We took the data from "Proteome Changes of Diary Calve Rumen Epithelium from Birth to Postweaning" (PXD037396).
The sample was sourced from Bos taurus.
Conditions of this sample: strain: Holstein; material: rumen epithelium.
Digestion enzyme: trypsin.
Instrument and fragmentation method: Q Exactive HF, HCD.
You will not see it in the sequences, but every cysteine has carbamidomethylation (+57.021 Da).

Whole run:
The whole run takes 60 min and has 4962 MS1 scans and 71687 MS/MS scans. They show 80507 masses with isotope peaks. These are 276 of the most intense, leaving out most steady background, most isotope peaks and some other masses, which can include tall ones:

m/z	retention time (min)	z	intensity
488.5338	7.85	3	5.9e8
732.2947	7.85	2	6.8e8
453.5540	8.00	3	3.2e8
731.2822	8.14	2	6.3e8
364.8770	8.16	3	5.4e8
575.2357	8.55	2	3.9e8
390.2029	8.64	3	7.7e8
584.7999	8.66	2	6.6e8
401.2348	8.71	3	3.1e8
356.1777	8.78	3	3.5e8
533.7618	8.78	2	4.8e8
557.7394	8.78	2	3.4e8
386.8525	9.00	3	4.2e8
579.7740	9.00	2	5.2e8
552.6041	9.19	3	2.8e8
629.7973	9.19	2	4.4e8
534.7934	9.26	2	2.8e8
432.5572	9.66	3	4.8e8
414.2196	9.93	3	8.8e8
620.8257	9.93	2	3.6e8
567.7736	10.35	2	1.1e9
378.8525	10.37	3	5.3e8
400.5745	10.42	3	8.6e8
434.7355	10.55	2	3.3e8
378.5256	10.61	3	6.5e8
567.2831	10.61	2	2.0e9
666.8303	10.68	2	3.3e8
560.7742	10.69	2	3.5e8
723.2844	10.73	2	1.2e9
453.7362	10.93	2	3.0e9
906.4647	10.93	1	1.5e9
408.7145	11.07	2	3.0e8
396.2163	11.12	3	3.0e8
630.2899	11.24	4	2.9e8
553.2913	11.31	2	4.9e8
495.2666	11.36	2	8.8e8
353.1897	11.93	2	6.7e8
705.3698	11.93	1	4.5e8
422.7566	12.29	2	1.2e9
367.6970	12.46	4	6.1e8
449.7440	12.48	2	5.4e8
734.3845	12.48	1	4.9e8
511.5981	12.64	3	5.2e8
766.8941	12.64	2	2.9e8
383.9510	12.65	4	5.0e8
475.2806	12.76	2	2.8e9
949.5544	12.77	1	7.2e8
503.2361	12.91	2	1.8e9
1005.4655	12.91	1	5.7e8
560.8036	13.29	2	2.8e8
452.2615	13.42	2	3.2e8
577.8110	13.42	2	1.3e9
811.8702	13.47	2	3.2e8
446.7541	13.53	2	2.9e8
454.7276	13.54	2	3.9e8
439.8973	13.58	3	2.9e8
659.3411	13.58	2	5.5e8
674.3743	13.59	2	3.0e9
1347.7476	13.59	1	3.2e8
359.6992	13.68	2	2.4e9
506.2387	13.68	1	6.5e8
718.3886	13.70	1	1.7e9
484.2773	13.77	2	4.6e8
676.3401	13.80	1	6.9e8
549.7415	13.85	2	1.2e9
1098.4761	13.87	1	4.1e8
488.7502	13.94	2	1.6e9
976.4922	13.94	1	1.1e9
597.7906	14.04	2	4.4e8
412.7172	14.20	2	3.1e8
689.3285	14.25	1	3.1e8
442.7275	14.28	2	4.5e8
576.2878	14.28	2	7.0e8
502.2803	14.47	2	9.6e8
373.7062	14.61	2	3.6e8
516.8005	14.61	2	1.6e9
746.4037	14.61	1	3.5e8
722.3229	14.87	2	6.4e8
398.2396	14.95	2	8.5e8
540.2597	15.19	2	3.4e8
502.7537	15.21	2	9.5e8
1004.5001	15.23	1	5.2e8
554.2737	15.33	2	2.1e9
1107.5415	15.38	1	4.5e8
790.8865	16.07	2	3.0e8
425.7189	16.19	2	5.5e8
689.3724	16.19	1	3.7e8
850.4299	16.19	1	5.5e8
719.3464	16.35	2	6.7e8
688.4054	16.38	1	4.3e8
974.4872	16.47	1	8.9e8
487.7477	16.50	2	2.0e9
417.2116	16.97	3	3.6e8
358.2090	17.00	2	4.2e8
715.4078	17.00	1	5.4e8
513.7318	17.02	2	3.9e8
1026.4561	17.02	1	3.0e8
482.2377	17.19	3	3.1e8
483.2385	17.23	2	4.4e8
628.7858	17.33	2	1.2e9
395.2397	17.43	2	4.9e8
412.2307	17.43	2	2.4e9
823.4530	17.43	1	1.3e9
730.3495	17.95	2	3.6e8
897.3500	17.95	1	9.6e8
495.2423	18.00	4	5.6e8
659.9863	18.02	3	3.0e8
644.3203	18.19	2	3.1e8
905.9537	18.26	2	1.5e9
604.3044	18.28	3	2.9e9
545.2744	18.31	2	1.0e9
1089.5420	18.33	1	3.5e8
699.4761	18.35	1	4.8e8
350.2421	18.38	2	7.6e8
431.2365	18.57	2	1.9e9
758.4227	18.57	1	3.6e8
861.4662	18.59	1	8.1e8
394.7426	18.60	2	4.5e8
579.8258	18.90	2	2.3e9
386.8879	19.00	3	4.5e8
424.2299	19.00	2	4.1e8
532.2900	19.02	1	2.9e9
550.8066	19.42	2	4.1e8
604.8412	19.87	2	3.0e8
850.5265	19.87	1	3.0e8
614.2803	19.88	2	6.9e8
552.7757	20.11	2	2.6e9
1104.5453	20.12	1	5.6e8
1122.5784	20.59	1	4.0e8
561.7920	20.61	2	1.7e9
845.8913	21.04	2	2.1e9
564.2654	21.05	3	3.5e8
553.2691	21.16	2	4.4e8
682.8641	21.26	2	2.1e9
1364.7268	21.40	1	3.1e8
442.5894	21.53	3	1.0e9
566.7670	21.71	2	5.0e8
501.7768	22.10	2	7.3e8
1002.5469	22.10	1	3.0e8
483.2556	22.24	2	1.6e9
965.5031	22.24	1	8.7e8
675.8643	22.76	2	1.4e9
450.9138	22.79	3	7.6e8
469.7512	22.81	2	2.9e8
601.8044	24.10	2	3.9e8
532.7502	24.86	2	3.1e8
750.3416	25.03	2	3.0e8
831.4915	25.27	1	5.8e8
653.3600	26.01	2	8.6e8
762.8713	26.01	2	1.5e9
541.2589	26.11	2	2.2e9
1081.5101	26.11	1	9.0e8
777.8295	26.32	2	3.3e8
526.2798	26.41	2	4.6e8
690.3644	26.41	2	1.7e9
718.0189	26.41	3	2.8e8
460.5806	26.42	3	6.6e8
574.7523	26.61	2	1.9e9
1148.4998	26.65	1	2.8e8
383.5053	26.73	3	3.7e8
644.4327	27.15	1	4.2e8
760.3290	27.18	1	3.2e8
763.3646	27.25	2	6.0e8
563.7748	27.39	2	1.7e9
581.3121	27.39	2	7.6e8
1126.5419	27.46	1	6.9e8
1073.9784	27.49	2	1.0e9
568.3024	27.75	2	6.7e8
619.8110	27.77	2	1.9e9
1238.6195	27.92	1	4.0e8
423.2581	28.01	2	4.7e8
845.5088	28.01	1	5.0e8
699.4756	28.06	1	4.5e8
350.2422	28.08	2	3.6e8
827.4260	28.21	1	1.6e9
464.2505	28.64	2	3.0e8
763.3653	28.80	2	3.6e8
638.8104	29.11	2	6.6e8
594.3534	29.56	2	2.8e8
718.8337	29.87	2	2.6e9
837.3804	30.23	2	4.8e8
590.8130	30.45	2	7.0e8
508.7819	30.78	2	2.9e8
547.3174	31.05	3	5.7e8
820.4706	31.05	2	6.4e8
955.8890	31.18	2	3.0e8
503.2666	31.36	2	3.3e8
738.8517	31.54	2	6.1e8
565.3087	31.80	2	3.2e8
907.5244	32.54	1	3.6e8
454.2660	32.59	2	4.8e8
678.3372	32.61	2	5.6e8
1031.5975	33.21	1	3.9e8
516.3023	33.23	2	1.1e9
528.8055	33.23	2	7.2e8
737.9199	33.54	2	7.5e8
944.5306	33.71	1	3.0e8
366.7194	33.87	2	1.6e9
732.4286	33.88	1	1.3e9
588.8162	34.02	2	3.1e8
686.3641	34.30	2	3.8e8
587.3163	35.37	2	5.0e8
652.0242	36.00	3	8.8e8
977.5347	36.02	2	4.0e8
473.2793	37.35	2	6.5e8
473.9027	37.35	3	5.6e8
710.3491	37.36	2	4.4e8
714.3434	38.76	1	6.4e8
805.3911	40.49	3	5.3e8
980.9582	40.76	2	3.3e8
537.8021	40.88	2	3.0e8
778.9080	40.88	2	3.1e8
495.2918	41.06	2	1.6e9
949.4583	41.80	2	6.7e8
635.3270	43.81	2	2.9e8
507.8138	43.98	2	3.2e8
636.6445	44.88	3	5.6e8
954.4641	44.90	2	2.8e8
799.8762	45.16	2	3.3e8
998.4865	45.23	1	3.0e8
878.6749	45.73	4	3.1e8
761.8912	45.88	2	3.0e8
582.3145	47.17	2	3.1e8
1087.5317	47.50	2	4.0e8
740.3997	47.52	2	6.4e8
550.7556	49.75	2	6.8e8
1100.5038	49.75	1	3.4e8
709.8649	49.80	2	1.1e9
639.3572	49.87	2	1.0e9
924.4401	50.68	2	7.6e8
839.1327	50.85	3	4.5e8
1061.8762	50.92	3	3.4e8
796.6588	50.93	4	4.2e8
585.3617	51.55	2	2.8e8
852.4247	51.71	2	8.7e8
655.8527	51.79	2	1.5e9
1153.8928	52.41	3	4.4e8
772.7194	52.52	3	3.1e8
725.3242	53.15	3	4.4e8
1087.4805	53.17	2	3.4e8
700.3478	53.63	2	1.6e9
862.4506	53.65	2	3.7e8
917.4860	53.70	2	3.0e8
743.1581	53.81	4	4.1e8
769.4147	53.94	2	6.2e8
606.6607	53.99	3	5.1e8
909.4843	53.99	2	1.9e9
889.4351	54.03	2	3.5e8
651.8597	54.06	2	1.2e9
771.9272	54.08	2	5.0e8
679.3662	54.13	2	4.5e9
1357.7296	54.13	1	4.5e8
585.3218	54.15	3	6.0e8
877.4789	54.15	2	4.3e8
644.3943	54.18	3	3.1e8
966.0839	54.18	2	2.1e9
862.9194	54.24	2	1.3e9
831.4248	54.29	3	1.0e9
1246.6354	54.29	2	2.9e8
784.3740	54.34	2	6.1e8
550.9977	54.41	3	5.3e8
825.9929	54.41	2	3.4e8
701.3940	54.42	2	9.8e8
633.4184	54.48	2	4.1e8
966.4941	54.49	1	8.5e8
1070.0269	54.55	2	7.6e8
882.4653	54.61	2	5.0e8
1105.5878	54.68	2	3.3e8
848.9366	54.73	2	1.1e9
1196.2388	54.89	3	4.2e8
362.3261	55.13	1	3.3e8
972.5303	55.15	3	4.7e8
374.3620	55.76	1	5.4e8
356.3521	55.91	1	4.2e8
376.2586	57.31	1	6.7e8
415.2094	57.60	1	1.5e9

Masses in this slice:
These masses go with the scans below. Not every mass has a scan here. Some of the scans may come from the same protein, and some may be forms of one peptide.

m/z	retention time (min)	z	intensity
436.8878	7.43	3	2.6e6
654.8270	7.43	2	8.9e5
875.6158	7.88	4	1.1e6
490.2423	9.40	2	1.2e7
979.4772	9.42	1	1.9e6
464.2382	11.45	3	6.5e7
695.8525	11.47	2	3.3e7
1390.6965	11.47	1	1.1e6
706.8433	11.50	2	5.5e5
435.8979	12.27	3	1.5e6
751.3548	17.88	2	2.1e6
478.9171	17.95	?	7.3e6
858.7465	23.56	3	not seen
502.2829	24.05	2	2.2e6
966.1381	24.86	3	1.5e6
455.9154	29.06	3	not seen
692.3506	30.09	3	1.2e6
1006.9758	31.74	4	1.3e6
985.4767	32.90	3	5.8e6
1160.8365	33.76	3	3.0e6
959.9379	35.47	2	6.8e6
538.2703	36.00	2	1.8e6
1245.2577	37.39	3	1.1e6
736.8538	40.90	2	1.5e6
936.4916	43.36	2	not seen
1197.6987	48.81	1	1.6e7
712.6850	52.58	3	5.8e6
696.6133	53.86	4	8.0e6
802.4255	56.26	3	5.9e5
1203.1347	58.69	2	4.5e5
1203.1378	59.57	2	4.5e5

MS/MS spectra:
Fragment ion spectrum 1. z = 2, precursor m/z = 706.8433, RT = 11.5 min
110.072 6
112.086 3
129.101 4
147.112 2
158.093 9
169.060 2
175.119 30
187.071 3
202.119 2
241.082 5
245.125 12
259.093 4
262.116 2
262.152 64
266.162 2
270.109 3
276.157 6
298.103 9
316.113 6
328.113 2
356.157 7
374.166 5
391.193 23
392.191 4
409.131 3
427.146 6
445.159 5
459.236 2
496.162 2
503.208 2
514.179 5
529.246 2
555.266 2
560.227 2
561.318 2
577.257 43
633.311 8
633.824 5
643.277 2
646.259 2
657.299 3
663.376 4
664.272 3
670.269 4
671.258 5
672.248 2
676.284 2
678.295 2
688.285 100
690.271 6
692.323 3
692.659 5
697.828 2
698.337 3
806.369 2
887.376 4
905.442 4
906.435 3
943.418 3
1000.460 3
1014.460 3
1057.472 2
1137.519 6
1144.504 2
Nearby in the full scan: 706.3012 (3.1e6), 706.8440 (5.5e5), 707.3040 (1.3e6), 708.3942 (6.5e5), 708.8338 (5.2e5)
Marked peaks: 110.072 H immonium, 129.101 a(2), 276.157 y(2), 633.311 b(11)^2, 657.299 y(11)^2, 697.828 precursor-H2O^2, 698.337 precursor-NH3^2, 806.369 y(6), 887.376 b(8), 943.418 y(7), 1000.460 b(9), 1014.460 y(8), 1137.519 b(10)
Rank 1: VGLEAHEEIHKE plus a sodium ion in place of a proton (+21.982 Da), site not determined [uncertain, 40%]; alternatively something unlisted [uncertain, 60%]
From: Protein S100-A8 (S100A8, P28782), if the peptide is right

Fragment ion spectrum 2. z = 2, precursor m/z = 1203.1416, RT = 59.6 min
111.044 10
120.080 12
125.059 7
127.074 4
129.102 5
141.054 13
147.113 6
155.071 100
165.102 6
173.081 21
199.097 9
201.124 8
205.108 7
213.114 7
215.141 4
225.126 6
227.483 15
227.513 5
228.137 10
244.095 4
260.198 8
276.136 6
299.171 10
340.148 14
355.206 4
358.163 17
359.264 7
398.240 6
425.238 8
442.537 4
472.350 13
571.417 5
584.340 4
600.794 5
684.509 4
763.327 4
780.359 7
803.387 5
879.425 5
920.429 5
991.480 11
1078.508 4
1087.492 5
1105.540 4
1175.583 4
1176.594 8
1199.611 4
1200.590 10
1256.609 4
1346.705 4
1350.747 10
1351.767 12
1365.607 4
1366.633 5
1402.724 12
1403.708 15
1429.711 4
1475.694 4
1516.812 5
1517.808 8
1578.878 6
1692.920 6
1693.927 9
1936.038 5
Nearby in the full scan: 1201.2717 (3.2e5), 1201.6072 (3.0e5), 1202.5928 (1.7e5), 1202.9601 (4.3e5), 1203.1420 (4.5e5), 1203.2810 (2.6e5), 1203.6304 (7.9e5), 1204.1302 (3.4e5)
Marked peaks: 120.080 F immonium, 129.102 y(1)-H2O, 147.113 y(1), 215.141 a(2), 225.126 b(2)-H2O, 260.198 y(2), 340.148 b(3)-H2O, 358.163 b(3), 359.264 y(3), 472.350 y(4), 571.417 y(5), 684.509 y(6), 1692.920 y(15), 1693.927 y(15) 13C
Rank 1: ELDINQDGGINFEEFLVLVIK [probable, 90%]
From: Protein S100-A8 (S100A8, P28782)

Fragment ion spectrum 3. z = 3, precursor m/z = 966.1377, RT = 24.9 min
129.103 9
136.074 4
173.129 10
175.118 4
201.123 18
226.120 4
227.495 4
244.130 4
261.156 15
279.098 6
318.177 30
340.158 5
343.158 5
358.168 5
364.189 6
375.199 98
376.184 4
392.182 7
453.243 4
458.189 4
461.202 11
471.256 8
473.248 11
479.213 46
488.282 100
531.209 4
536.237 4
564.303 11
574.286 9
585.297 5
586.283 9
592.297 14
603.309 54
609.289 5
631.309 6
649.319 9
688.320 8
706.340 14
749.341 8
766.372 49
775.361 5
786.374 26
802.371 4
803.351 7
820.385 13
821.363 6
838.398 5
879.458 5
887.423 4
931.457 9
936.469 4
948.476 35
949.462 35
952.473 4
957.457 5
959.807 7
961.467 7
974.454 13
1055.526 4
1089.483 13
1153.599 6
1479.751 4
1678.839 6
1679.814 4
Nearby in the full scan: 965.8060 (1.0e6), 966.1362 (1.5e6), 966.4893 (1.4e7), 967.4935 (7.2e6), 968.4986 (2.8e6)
Marked peaks: 175.118 y(1), 473.248 y(5), 479.213 y(10)-NH3^2, 536.237 y(11)-H2O^2, 609.289 y(12)^2, 786.374 y(8), 887.423 y(9), 952.473 b(18)-H2O^2, 959.807 precursor-H2O^3, 961.467 b(18)^2, 974.454 y(10), 1055.526 b(20)^2, 1089.483 y(11), 1153.599 b(11), 1678.839 b(16)
Rank 1: EGATLEGERPLPVEAEKN[Deamidated]STPSEPGSGR as its M+1 isotope [favoured, 75%]; alternatively something unlisted [outside chance, 25%]
From: Hepatoma-derived growth factor (HDGF, Q9XSK7), if the peptide is right

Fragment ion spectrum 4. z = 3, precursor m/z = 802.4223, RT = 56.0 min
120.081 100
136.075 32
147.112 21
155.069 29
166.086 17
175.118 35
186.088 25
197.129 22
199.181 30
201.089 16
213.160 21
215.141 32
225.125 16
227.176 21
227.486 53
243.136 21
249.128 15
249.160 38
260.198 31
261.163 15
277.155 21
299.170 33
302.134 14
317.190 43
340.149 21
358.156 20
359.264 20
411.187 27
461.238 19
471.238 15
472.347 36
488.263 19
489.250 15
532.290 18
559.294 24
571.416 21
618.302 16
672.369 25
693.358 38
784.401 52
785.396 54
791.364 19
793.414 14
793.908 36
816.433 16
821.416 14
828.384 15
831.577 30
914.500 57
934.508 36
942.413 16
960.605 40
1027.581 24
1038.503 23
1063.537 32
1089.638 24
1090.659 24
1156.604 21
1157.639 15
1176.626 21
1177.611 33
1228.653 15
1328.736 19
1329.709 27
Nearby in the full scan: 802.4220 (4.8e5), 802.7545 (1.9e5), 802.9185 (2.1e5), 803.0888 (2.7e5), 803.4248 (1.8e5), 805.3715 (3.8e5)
Same neutral mass as scan 2, in a different charge state, but 4 min earlier. The peaks in common include that scan's b(3), y(1), y(2), y(3), y(4) and y(5).
Marked peaks: 120.081 F immonium, 147.112 y(1), 215.141 a(2), 225.125 b(2)-H2O, 243.136 b(2), 260.198 y(2), 340.149 b(3)-H2O, 358.156 b(3), 359.264 y(3), 471.238 b(4), 472.347 y(4), 571.416 y(5), 828.384 b(7), 831.577 y(7), 942.413 b(9), 960.605 y(8), 1089.638 y(9)
Rank 1: ELDINQDGGINFEEFLVLVIK [secure, 99%]
From: Protein S100-A8 (S100A8, P28782)

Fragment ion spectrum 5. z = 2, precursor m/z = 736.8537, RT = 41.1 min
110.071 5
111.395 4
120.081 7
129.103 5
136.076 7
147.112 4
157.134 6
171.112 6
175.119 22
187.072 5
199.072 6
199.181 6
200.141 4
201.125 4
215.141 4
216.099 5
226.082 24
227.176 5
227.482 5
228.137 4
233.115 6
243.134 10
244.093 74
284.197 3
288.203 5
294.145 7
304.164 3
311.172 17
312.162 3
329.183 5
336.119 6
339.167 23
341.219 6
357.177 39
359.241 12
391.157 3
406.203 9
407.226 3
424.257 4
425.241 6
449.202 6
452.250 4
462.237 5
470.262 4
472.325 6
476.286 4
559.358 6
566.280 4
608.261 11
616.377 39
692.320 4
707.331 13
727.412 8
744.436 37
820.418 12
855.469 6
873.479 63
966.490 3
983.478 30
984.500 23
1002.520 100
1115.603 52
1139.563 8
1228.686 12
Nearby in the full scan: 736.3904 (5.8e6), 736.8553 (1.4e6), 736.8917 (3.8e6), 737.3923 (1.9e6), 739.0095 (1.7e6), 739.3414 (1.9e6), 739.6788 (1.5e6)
Marked peaks: 120.081 F immonium, 136.076 Y immonium, 175.119 y(1), 187.072 b(2), 391.157 b(4), 406.203 y(4), 608.261 y(6), 707.331 y(7), 820.418 y(8), 983.478 y(9), 1139.563 y(11)
Rank 1: GEFGVYLVSDGSSR [secure, 99%]
From: NADH dehydrogenase [ubiquinone] iron-sulfur protein 2, mitochondrial (NDUFS2, P17694)

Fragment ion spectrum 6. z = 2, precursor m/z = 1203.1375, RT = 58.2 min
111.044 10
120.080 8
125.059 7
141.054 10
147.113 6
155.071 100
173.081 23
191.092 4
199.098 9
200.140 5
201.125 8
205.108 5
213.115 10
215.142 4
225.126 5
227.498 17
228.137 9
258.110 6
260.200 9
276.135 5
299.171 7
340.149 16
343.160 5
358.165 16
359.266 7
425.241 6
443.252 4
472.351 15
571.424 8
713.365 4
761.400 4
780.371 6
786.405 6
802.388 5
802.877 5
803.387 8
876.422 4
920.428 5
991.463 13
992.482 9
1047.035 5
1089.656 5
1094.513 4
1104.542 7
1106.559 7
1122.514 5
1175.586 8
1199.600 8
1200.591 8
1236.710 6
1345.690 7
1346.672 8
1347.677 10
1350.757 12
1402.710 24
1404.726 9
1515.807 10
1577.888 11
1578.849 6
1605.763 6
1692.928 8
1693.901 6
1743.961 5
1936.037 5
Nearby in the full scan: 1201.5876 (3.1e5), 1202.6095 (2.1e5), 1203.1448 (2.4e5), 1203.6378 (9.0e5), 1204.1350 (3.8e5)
Same precursor as scan 2. Recurring here: scan 2's b(3), y(1), y(2), y(3), y(4), y(5) and y(15).
Marked peaks: 120.080 F immonium, 147.113 y(1), 215.142 a(2), 225.126 b(2)-H2O, 228.137 int(GGI), 260.200 y(2), 340.149 b(3)-H2O, 343.160 int(DIN), 358.165 b(3), 359.266 y(3), 472.351 y(4), 571.424 y(5), 1089.656 y(9), 1236.710 y(10), 1350.757 y(11), 1577.888 y(14), 1692.928 y(15)
Rank 1: ELDINQDGGINFEEFLVLVIK [secure, 99%]
From: Protein S100-A8 (S100A8, P28782)

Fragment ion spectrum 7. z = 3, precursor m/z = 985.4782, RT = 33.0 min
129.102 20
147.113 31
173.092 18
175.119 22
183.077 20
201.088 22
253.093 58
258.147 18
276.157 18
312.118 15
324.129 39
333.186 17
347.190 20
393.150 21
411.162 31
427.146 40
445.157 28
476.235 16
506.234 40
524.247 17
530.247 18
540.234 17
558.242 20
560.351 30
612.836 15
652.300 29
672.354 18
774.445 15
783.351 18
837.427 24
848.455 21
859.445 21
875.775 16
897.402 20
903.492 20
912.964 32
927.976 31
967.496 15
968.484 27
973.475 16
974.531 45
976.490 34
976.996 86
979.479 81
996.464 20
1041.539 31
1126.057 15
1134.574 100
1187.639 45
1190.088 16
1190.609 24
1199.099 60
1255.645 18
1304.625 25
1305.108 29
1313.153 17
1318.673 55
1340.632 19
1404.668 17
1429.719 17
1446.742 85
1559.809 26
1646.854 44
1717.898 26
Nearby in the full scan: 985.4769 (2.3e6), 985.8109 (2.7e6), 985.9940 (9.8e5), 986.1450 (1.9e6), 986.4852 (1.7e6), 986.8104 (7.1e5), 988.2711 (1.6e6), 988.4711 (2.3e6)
Marked peaks: 129.102 y(1)-H2O, 147.113 y(1), 173.092 a(2), 183.077 b(2)-H2O, 201.088 b(2), 258.147 y(2)-H2O, 276.157 y(2), 312.118 b(3)-H2O, 347.190 y(3), 427.146 b(4)-H2O, 445.157 b(4), 476.235 y(4), 530.247 a(5), 540.234 b(5)-H2O, 558.242 b(5), 612.836 y(11)^2, 672.354 y(6), 848.455 y(16)^2, 875.775 y(24)^3, 912.964 y(17)^2, 979.479 precursor-H2O^3, 1041.539 y(19)^2, 1126.057 y(21)-NH3^2, 1134.574 y(21)^2, 1190.088 y(22)-H2O^2, 1199.099 y(22)^2, 1255.645 y(23)^2, 1304.625 b(24)^2, 1313.153 y(24)^2, 1404.668 b(26)^2
Rank 1: EAEDLEGEEKEGATLEGERPLPVEAEK [secure, 99%]
From: Hepatoma-derived growth factor (HDGF, Q9XSK7)

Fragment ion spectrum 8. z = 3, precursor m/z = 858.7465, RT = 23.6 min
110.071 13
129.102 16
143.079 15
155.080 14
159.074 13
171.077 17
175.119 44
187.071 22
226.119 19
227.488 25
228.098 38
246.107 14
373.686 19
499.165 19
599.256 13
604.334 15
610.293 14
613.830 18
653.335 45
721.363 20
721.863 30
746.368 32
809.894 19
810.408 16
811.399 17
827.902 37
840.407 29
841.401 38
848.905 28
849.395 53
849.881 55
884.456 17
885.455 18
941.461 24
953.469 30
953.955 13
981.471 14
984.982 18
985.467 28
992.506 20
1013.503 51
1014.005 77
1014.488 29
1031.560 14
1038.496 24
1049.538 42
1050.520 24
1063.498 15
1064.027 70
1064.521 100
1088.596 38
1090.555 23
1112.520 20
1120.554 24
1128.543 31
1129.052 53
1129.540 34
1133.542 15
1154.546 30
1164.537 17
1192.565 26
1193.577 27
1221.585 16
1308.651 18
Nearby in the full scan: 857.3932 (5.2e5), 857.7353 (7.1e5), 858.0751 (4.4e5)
Marked peaks: 171.077 b(2)-H2O, 175.119 y(1), 228.098 b(3)-H2O, 246.107 b(3), 721.363 y(13)^2, 721.863 y(13)^2 13C, 827.902 y(15)^2, 884.456 y(8), 885.455 y(8) 13C, 941.461 y(17)^2, 981.471 y(9)-NH3, 984.982 y(18)^2, 1013.503 y(19)^2, 1014.005 y(19)^2 13C, 1064.027 y(20)^2, 1064.521 y(20)^2 13C, 1128.543 y(21)^2, 1129.052 y(21)^2 13C, 1192.565 y(23)^2
Rank 1: STGAETGSNINVNSELNPSTGNRPR as its M+2 isotope [probable, 85%]; alternatively something unlisted [outside chance, 15%]
From: PDS5 cohesin associated factor A (PDS5A, A0AAA9T8D8)

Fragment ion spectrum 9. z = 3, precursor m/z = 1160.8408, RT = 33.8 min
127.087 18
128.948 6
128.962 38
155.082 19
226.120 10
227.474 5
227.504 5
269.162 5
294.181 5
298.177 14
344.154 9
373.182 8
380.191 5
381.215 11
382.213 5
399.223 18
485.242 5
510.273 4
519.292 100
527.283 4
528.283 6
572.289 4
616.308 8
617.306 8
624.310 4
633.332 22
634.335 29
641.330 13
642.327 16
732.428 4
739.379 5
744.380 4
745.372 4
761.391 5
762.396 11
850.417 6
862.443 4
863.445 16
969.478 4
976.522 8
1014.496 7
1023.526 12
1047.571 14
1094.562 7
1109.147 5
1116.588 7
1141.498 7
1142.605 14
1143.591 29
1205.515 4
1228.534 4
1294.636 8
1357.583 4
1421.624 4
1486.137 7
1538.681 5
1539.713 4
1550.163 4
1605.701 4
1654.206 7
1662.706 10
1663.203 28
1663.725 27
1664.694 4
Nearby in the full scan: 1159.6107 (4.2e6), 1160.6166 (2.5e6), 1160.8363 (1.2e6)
Marked peaks: 127.087 a(2), 155.082 b(2), 380.191 b(4), 485.242 y(4), 969.478 y(18)^2, 1023.526 y(9), 1094.562 y(10), 1294.636 y(12), 1538.681 y(14), 1550.163 y(27)^2, 1605.701 y(28)-NH3^2, 1654.206 y(29)-NH3^2, 1662.706 y(29)^2, 1663.203 y(29)^2 13C
Rank 1: GPPQEEEEEEEEEEAAKEDAEAPGLRDHESL as its M+2 isotope [probable, 90%]
From: Hepatoma-derived growth factor (HDGF, Q9XSK7)

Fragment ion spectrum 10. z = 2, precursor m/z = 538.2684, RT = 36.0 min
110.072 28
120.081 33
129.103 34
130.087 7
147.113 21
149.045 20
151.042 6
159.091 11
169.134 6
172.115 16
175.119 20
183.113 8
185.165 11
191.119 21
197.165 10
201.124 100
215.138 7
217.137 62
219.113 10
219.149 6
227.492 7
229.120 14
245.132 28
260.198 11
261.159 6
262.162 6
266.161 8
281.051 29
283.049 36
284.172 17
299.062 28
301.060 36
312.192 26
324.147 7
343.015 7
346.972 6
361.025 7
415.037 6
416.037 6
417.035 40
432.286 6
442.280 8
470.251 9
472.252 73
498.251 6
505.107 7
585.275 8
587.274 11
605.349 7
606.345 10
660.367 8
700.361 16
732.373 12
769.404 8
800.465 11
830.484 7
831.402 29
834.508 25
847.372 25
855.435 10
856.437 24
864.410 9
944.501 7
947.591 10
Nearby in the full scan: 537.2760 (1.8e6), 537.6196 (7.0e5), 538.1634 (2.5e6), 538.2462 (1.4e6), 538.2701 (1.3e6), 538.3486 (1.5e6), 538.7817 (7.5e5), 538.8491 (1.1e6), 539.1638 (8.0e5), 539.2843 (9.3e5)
Marked peaks: 175.119 y(1), 217.137 a(2), 245.132 b(2), 472.252 y(4), 587.274 y(5), 700.361 y(6), 831.402 y(7)
Rank 1: MLMLDPAER [secure, 99%]
From: Peripheral plasma membrane protein CASK (CASK, A0A3Q1LPV4)

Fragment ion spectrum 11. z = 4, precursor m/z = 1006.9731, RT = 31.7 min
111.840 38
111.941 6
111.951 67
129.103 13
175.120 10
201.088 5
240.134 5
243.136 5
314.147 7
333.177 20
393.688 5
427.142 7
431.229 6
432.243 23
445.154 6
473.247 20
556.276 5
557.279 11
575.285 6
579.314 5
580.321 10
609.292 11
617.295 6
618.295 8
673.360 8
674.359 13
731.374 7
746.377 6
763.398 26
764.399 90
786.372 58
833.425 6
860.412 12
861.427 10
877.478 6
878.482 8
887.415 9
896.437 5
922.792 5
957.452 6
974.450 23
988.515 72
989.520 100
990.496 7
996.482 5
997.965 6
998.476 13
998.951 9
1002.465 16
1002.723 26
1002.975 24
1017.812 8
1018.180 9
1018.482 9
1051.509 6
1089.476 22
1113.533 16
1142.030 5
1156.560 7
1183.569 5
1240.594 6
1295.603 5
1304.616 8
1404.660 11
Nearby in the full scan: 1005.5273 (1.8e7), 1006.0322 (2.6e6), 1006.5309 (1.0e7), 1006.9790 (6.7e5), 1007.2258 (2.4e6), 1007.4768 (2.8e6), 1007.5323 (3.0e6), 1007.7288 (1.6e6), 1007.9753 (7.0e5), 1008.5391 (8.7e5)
Relative to scan 7, this peptide measures about 1070.45 Da heavier. Recurring here: that scan's b(2), b(4), b(24)^2 and b(26)^2.
Marked peaks: 175.120 y(1), 201.088 b(2), 393.688 y(8)^2, 427.142 b(4)-H2O, 445.154 b(4), 473.247 y(5), 609.292 y(12)^2, 786.372 y(8), 887.415 y(9), 922.792 y(27)^3, 974.450 y(10), 1002.465 precursor-H2O^4, 1002.723 precursor-NH3^4, 1002.975 precursor-NH3^4 13C, 1017.812 b(28)^3, 1051.509 y(30)^3, 1089.476 y(11), 1113.533 y(32)^3, 1142.030 b(21)^2, 1156.560 y(33)^3, 1295.603 b(24)-H2O^2, 1304.616 b(24)^2, 1404.660 b(26)^2
Rank 1: EAEDLEGEEKEGATLEGERPLPVEAEKN[Deamidated]STPSEPGSGR [probable, 90%]
From: Hepatoma-derived growth factor (HDGF, Q9XSK7)

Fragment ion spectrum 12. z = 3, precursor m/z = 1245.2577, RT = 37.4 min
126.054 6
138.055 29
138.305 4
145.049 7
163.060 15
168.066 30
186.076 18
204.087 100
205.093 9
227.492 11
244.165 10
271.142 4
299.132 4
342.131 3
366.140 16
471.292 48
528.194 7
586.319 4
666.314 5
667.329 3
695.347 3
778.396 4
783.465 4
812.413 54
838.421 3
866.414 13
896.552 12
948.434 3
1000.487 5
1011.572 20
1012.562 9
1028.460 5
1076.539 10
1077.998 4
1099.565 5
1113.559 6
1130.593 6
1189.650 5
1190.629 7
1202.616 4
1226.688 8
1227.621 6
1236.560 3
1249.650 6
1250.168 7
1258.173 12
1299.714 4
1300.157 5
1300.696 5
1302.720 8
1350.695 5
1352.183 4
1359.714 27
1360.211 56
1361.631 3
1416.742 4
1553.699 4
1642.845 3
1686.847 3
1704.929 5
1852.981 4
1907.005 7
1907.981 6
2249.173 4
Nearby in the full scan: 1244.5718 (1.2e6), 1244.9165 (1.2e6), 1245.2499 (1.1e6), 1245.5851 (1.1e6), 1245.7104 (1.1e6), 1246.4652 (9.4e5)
Marked peaks: 138.055 HexNAc fragment oxonium, 168.066 HexNAc-2H2O oxonium, 186.076 HexNAc-H2O oxonium, 204.087 HexNAc oxonium, 205.093 HexNAc oxonium 13C, 271.142 b(3), 342.131 int(PED), 366.140 HexHexNAc oxonium, 471.292 y(4), 528.194 Hex2HexNAc oxonium, 586.319 y(5), 666.314 int(PEDPNI), 695.347 b(7), 812.413 y(7), 838.421 a(9), 866.414 b(9), 1076.539 b(11), 1099.565 y(10), 1189.650 b(12), 1258.173 Y0^2, 1302.720 b(13), 1359.714 Y1^2, 1360.211 Y1^2 13C, 1416.742 b(14)
Rank 1: GNVVTSHGNPILLN[Glycan:HexNAc2Hex5]SSIPEDPNIK as its M+2 isotope [probable, 90%]
From: 5'-nucleotidase (NT5E, Q05927)

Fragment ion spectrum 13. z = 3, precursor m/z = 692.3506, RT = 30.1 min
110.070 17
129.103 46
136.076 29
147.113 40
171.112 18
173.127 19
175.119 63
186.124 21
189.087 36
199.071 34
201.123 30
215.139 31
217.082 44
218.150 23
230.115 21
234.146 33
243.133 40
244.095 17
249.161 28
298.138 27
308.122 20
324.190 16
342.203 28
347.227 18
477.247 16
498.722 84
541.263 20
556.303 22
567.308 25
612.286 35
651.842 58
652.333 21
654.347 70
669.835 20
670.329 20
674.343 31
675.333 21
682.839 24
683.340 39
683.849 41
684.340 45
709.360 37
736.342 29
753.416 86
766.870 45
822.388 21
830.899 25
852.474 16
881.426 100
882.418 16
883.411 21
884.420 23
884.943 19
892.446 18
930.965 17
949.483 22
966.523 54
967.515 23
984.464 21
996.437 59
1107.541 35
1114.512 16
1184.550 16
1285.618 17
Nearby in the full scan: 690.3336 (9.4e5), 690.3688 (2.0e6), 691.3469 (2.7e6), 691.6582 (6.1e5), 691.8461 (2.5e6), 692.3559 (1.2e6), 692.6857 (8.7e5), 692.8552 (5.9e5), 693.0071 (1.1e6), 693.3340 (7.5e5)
Marked peaks: 110.070 H immonium, 129.103 y(1)-H2O, 136.076 Y immonium, 147.113 y(1), 234.146 y(2), 308.122 int(SGY), 347.227 y(3), 477.247 b(4)-NH3, 498.722 b(9)^2, 567.308 y(5), 612.286 b(11)^2, 654.347 y(6), 753.416 y(7), 852.474 y(8), 881.426 b(8), 949.483 y(9)-NH3, 966.523 y(9), 996.437 b(9)
Rank 1: IKHDSGDQDINVVSGYISK [secure, 99%]
From: 5'-nucleotidase (NT5E, Q05927)

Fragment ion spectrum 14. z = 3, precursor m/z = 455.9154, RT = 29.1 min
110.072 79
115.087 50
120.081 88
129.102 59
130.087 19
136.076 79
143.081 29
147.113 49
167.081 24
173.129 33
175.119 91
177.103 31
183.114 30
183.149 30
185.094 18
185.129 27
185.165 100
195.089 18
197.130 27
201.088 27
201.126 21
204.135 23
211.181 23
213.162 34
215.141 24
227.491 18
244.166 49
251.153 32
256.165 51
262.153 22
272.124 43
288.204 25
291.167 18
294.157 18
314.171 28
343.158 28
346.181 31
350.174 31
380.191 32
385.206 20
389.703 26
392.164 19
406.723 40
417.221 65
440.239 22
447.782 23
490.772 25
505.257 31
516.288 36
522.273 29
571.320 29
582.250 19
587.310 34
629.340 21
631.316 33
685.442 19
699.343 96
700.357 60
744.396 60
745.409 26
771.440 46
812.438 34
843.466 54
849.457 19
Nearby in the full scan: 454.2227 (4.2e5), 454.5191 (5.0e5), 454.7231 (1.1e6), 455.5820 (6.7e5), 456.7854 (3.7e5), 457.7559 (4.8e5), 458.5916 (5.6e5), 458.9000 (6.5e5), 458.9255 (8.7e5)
Marked peaks: nothing assigned
Rank 1: no confident match

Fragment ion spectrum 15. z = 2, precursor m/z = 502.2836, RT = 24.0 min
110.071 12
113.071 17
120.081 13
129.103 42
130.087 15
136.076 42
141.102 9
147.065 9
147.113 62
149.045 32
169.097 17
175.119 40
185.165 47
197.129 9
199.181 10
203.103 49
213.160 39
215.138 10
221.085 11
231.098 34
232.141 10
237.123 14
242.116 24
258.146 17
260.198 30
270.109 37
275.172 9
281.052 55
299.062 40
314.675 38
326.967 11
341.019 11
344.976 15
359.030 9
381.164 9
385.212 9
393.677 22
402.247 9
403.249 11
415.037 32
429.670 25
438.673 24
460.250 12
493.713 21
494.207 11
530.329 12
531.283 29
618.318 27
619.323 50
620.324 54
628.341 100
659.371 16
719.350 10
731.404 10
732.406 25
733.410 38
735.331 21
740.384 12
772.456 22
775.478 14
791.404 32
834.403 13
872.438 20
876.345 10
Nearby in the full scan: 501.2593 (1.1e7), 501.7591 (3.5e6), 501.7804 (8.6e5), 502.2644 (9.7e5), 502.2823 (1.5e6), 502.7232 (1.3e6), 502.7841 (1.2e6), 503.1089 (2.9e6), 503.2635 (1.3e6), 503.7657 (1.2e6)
Marked peaks: 136.076 Y immonium, 175.119 y(1), 185.165 a(2), 213.160 b(2), 232.141 y(2), 314.675 y(6)^2, 460.250 y(4), 628.341 y(6), 791.404 y(7)
Rank 1: VLYPAVEGR [secure, 99%]
From: 5'-nucleotidase (NT5E, Q05927)

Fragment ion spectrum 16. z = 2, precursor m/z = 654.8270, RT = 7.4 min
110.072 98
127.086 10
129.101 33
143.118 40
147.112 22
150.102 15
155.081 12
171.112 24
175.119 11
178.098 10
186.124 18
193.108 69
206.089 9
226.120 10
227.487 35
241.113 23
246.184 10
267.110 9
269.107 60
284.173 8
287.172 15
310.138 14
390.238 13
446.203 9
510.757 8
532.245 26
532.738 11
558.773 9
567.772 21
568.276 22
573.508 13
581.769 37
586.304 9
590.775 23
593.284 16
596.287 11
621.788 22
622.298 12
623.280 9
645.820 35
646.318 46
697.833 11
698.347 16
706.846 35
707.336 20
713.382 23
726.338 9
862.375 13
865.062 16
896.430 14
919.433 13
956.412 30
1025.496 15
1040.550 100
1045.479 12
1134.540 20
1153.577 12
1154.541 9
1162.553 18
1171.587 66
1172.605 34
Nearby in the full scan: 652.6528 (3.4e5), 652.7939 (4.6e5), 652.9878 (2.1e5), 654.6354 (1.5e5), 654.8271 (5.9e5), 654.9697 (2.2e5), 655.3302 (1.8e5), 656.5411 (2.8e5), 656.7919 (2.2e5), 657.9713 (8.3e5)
Marked peaks: 110.072 H immonium, 129.101 y(1)-H2O, 147.112 y(1), 241.113 a(2), 246.184 y(2), 269.107 b(2), 390.238 y(4), 532.245 b(10)^2, 581.769 b(11)^2, 586.304 y(11)^2, 645.820 precursor-H2O^2, 646.318 precursor-NH3^2, 713.382 y(7), 919.433 b(8), 1040.550 y(10), 1045.479 b(10)-H2O, 1153.577 y(11)-H2O, 1154.541 y(11)-NH3, 1162.553 b(11), 1171.587 y(11)
Rank 1: HMGNRPPEGSVK [secure, 98%]
From: Acyl-coenzyme A thioesterase 13 (ACOT13, F6QGE6)

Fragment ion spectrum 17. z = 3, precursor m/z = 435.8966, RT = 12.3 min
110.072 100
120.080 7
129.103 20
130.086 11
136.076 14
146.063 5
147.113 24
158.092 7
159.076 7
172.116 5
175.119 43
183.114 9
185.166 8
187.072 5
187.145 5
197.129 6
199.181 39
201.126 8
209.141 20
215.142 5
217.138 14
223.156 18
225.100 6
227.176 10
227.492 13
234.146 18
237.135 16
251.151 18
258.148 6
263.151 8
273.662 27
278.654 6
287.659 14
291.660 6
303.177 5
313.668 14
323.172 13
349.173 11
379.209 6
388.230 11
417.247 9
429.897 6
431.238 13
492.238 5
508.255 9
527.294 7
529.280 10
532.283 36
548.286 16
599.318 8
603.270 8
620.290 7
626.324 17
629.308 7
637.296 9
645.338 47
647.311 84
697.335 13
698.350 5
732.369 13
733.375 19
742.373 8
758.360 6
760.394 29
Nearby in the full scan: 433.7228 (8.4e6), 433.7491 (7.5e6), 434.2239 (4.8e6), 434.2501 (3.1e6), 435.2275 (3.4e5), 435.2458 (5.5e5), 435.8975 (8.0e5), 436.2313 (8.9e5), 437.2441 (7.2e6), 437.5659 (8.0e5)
Marked peaks: 110.072 H immonium, 158.092 y(1)-NH3, 175.119 y(1), 209.141 a(2), 237.135 b(2), 278.654 b(5)-H2O^2, 287.659 b(5)^2, 323.172 y(5)^2, 417.247 y(3), 429.897 precursor-H2O^3, 548.286 y(4), 645.338 y(5), 732.369 y(6)
Rank 1: HVISHSPMLER [secure, 99%]
From: Synaptopodin (SYNPO, E1BA93)

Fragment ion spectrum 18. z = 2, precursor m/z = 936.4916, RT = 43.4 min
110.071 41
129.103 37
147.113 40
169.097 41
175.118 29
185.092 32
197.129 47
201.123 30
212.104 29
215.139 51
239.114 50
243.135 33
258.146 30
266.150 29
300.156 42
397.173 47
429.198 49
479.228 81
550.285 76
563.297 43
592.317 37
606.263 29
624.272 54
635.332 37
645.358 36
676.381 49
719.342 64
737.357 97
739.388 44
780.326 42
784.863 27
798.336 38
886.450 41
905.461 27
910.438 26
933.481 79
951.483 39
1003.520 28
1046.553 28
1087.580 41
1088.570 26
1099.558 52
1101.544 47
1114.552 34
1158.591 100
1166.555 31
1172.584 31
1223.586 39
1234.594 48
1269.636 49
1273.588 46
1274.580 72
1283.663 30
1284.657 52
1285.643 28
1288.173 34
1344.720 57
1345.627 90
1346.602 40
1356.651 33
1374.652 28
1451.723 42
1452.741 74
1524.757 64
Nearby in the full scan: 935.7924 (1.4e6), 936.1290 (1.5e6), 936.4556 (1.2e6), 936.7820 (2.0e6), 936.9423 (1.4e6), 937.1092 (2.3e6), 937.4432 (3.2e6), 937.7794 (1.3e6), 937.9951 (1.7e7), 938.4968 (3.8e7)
Marked peaks: 129.103 y(1)-H2O, 147.113 y(1), 215.139 a(2), 243.135 b(2), 258.146 y(2)-NH3, 397.173 b(4)-H2O, 645.358 y(5), 1087.580 y(9), 1158.591 y(10), 1344.720 y(12), 1356.651 b(13)
Rank 1: EIN[Deamidated]GISVANQTVEQLQK [probable, 85%]; alternatively something unlisted [outside chance, 15%]
From: Peripheral plasma membrane protein CASK (CASK, A0A3Q1LPV4)

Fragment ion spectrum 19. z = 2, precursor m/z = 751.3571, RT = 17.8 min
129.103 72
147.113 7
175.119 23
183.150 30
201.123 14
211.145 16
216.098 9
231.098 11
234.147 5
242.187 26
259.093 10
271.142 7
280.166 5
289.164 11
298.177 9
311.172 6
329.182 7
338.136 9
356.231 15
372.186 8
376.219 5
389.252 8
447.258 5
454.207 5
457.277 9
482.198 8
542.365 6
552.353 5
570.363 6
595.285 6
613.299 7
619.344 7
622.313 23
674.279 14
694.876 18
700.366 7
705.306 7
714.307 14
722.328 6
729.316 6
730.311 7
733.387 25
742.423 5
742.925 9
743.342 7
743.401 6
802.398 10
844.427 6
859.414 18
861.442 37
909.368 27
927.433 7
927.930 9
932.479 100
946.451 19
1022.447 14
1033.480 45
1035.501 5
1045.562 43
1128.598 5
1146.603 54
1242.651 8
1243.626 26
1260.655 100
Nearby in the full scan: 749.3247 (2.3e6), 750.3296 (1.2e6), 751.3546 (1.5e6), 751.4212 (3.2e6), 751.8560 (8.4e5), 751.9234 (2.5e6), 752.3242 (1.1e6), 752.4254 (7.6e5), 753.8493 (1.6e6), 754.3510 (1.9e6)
Marked peaks: 129.103 y(1)-H2O, 147.113 y(1), 231.098 a(2), 234.147 y(2), 259.093 b(2), 338.136 b(3)-H2O, 376.219 y(4), 447.258 y(5), 622.313 y(13)^2, 802.398 y(8), 859.414 y(9), 946.451 y(10), 1033.480 y(11), 1243.626 y(13)
Rank 1: EEPLSSGPEEAAASK [secure, 99%]
From: Nucleolar protein 56 (NOP56, Q3SZ63)
Apparently also in the isolation window: LKNTLAQNTETLR (2+), giving 175.119 y(1), 242.187 b(2), 356.231 b(3), 389.252 y(3), 457.277 b(4), 570.363 b(5), 619.344 y(5), 733.387 y(6), 861.442 y(7), 932.479 y(8), 1045.562 y(9), 1260.655 y(11)

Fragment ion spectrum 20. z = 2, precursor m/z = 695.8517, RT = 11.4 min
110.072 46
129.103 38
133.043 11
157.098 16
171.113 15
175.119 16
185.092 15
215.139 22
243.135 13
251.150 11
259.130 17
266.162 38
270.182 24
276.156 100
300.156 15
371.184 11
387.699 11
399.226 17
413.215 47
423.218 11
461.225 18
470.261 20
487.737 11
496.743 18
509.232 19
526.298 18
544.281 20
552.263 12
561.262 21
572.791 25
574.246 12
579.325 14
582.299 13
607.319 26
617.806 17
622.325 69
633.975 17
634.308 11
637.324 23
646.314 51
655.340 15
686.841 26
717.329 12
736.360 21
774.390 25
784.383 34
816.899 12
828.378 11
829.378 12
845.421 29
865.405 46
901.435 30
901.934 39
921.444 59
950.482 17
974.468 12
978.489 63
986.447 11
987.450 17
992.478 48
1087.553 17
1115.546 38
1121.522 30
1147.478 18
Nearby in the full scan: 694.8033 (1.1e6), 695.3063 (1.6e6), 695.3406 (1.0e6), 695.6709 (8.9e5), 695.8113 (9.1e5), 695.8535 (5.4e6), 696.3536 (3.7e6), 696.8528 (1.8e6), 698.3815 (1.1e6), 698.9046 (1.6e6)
Marked peaks: 110.072 H immonium, 129.103 a(2), 157.098 b(2), 171.113 int(GL), 215.139 int(LE-CO), 243.135 int(LE), 251.150 int(IH), 259.130 y(2)-NH3, 266.162 int(HK), 270.182 b(3), 276.156 y(2), 300.156 int(GLE), 399.226 b(4), 413.215 y(3), 461.225 y(7)^2, 470.261 b(5), 487.737 y(8)-H2O^2, 496.743 y(8)^2, 509.232 int(HEEI), 526.298 y(4), 552.263 y(9)-H2O^2, 561.262 y(9)^2, 579.325 a(6), 607.319 b(6), 617.806 y(10)^2, 622.325 b(11)^2, 637.324 y(5)-H2O, 646.314 y(11)^2, 655.340 y(5), 686.841 precursor-H2O^2, 736.360 b(7), 784.383 y(6), 865.405 b(8), 921.444 y(7), 974.468 y(8)-H2O, 978.489 b(9), 992.478 y(8), 1087.553 a(10), 1115.546 b(10), 1121.522 y(9)
Rank 1: VGLEAHEEIHKE [secure, 99%]
From: Protein S100-A8 (S100A8, P28782)

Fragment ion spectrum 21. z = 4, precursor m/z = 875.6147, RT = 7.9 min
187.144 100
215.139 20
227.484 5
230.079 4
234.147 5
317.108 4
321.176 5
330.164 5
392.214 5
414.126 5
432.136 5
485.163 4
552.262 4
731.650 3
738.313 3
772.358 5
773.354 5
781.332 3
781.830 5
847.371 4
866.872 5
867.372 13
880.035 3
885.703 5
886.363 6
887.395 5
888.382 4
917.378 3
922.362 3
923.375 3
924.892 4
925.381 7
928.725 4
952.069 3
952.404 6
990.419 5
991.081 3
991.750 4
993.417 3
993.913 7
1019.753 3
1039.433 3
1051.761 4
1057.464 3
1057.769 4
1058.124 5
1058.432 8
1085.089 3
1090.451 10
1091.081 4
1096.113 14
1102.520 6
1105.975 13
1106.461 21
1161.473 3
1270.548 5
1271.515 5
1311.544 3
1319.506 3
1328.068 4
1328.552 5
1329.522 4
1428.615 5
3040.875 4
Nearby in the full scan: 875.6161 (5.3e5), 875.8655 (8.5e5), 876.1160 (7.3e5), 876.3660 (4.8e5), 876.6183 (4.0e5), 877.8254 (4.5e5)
Marked peaks: 187.144 a(2), 215.139 b(2), 230.079 int(DN), 234.147 y(2), 321.176 y(3), 392.214 y(4), 772.358 y(7), 781.332 y(14)^2, 781.830 y(14)^2 13C, 847.371 y(23)^3, 867.372 y(16)^2, 885.703 y(24)^3, 887.395 y(8), 924.892 y(17)^2, 952.069 y(26)^3, 952.404 y(26)^3 13C, 990.419 y(27)^3, 993.417 y(18)^2, 993.913 y(18)^2 13C, 1057.464 y(19)^2, 1102.520 y(10), 1105.975 y(20)^2, 1161.473 y(21)-NH3^2, 1270.548 y(23)^2, 1271.515 b(13)-NH3, 1319.506 y(24)-NH3^2, 1328.068 y(24)^2
Rank 1: TLNGGSDAQDSNQPQHN[Deamidated]GDSNEESKDNHEASSK as its M+1 isotope [uncertain, 55%]; alternatively TLNGGSDAQDSNQPQHNGDSN[Deamidated]EESKDNHEASSK as its M+1 isotope [outside chance, 30%]; alternatively something unlisted [outside chance, 15%]
From: PC4 and SFRS1-interacting protein (PSIP1, Q8MJG1)

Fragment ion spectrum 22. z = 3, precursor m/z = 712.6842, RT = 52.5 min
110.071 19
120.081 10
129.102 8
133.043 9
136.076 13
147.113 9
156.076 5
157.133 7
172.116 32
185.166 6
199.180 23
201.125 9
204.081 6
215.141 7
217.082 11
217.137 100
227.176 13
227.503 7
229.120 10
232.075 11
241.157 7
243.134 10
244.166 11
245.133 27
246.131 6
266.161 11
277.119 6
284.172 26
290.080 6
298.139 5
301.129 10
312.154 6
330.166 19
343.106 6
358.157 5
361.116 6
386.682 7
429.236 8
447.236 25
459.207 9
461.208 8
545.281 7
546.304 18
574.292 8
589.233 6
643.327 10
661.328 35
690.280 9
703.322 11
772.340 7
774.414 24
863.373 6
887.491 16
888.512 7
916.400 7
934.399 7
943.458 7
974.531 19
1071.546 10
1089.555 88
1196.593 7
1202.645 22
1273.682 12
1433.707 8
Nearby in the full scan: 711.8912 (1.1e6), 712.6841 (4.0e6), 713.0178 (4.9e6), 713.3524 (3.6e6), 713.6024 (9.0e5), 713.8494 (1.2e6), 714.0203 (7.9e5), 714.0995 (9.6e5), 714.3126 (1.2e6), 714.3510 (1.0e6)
Marked peaks: 110.071 H immonium, 129.102 y(1)-H2O, 133.043 C(cam) immonium, 136.076 Y immonium, 147.113 y(1), 199.180 int(LI-CO), 201.125 int(SL), 204.081 int(CA-CO), 217.082 int(TD), 217.137 a(2), 227.176 int(LI), 229.120 int(DL), 232.075 int(CA), 243.134 int(LE), 245.133 b(2), 266.161 y(2)-H2O, 284.172 y(2), 290.080 int(EC), 301.129 int(YH), 312.154 int(LTD-H2O), 330.166 int(LTD), 343.106 int(ECA-H2O), 361.116 int(ECA), 429.236 int(IN[Deamidated]SL), 447.236 y(3), 459.207 int(TDLE), 461.208 b(4), 545.281 y(9)^2, 546.304 y(4), 574.292 b(5), 643.327 y(5)-H2O, 661.328 y(5), 774.414 y(6), 863.373 b(7), 887.491 y(7), 916.400 b(8)-H2O, 934.399 b(8), 974.531 y(8), 1071.546 y(9)-H2O, 1089.555 y(9), 1202.645 y(10), 1273.682 y(11), 1433.707 y(12)
Rank 1: MLTDLECAIN[Deamidated]SLIDVYHK [secure, 99%]
From: Protein S100-A8 (S100A8, P28782)

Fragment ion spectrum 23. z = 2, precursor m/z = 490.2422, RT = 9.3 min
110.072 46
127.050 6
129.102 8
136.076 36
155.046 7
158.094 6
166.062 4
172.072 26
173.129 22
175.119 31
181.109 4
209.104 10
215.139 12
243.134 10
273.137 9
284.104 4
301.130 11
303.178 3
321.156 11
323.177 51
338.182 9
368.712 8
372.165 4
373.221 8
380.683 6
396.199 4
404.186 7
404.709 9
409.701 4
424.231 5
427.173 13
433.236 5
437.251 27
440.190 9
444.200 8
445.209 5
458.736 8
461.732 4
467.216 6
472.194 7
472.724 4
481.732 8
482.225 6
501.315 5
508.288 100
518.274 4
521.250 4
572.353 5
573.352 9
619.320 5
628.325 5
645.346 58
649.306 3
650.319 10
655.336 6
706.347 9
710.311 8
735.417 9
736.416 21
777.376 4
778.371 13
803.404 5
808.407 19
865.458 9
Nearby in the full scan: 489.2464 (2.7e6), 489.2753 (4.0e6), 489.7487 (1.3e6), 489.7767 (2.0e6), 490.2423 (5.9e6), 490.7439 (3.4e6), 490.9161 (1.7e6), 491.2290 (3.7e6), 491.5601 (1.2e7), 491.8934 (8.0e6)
Marked peaks: 110.072 H immonium, 136.076 Y immonium, 155.046 b(2)-NH3, 158.094 y(1)-NH3, 172.072 b(2), 175.119 y(1), 181.109 int(HA-CO), 209.104 int(HA), 273.137 int(YH-CO), 301.130 int(YH), 321.156 y(2)-NH3, 323.177 y(5)^2, 338.182 y(2), 372.165 int(YHA), 396.199 y(6)-NH3^2, 404.709 y(6)^2, 437.251 y(3), 444.200 a(4), 461.732 y(7)^2, 472.194 b(4), 481.732 precursor-NH3^2, 508.288 y(4), 628.325 y(5)-NH3, 645.346 y(5), 808.407 y(6)
Rank 1: GNYHAVYR [secure, 99%]
From: Protein S100-A8 (S100A8, P28782)
Apparently also in the isolation window: IEYAKPTR (2+), giving 243.134 b(2), 373.221 y(3), 501.315 y(4), 572.353 y(5), 735.417 y(6)

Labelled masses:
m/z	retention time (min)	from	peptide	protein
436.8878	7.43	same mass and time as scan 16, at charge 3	HMGNRPPEGSVK	ACOT13
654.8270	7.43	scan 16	HMGNRPPEGSVK	ACOT13
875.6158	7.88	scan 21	TLNGGSDAQDSNQPQHN[Deamidated]GDSNEESKDNHEASSK as its M+1 isotope (uncertain)	PSIP1
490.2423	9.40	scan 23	GNYHAVYR	S100A8
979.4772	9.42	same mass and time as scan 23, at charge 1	GNYHAVYR	S100A8
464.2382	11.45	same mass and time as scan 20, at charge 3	VGLEAHEEIHKE	S100A8
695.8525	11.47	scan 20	VGLEAHEEIHKE	S100A8
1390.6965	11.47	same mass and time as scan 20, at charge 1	VGLEAHEEIHKE	S100A8
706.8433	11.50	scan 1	VGLEAHEEIHKE plus a sodium ion in place of a proton (+21.982 Da), site not determined (only a guess)	S100A8, if the peptide is right
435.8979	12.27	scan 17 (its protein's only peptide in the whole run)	HVISHSPMLER	SYNPO (rests on one peptide)
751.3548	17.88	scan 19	EEPLSSGPEEAAASK	NOP56
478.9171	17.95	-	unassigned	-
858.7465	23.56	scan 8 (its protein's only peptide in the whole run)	STGAETGSNINVNSELNPSTGNRPR as its M+2 isotope	PDS5A (rests on one peptide)
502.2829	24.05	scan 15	VLYPAVEGR	NT5E
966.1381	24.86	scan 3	EGATLEGERPLPVEAEKN[Deamidated]STPSEPGSGR as its M+1 isotope (uncertain)	HDGF, if the peptide is right
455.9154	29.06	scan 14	unassigned	-
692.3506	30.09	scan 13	IKHDSGDQDINVVSGYISK	NT5E
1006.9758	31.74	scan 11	EAEDLEGEEKEGATLEGERPLPVEAEKN[Deamidated]STPSEPGSGR	HDGF
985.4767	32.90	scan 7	EAEDLEGEEKEGATLEGERPLPVEAEK	HDGF
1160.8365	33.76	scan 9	GPPQEEEEEEEEEEAAKEDAEAPGLRDHESL as its M+2 isotope	HDGF
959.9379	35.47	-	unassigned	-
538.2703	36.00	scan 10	MLMLDPAER	CASK
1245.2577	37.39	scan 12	GNVVTSHGNPILLN[Glycan:HexNAc2Hex5]SSIPEDPNIK as its M+2 isotope	NT5E
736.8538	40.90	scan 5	GEFGVYLVSDGSSR	NDUFS2
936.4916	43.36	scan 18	EIN[Deamidated]GISVANQTVEQLQK	CASK
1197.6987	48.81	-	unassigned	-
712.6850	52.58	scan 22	MLTDLECAIN[Deamidated]SLIDVYHK	S100A8
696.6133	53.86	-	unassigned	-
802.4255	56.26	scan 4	ELDINQDGGINFEEFLVLVIK	S100A8
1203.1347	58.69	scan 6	ELDINQDGGINFEEFLVLVIK	S100A8
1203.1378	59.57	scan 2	ELDINQDGGINFEEFLVLVIK	S100A8

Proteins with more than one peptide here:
- Scans 2, 4, 6, 20, 22 and 23: 4 peptides of Protein S100-A8 (S100A8, P28782). These scans cover residues 1-18, 24-31 and 57-89 of its 89 residues. Scan 1 may belong here too.
- Scans 7, 9 and 11: 3 peptides of Hepatoma-derived growth factor (HDGF, Q9XSK7). These scans cover residues 171-239 of its 239 residues. Scan 3 may belong here too.
- Scans 10 and 18: 2 peptides of Peripheral plasma membrane protein CASK (CASK, A0A3Q1LPV4). These scans cover residues 262-270 and 544-560 of its 927 residues.
- Scans 12, 13 and 15: 3 peptides of 5'-nucleotidase (NT5E, Q05927). These scans cover residues 298-321, 516-534 and 537-545 of its 574 residues.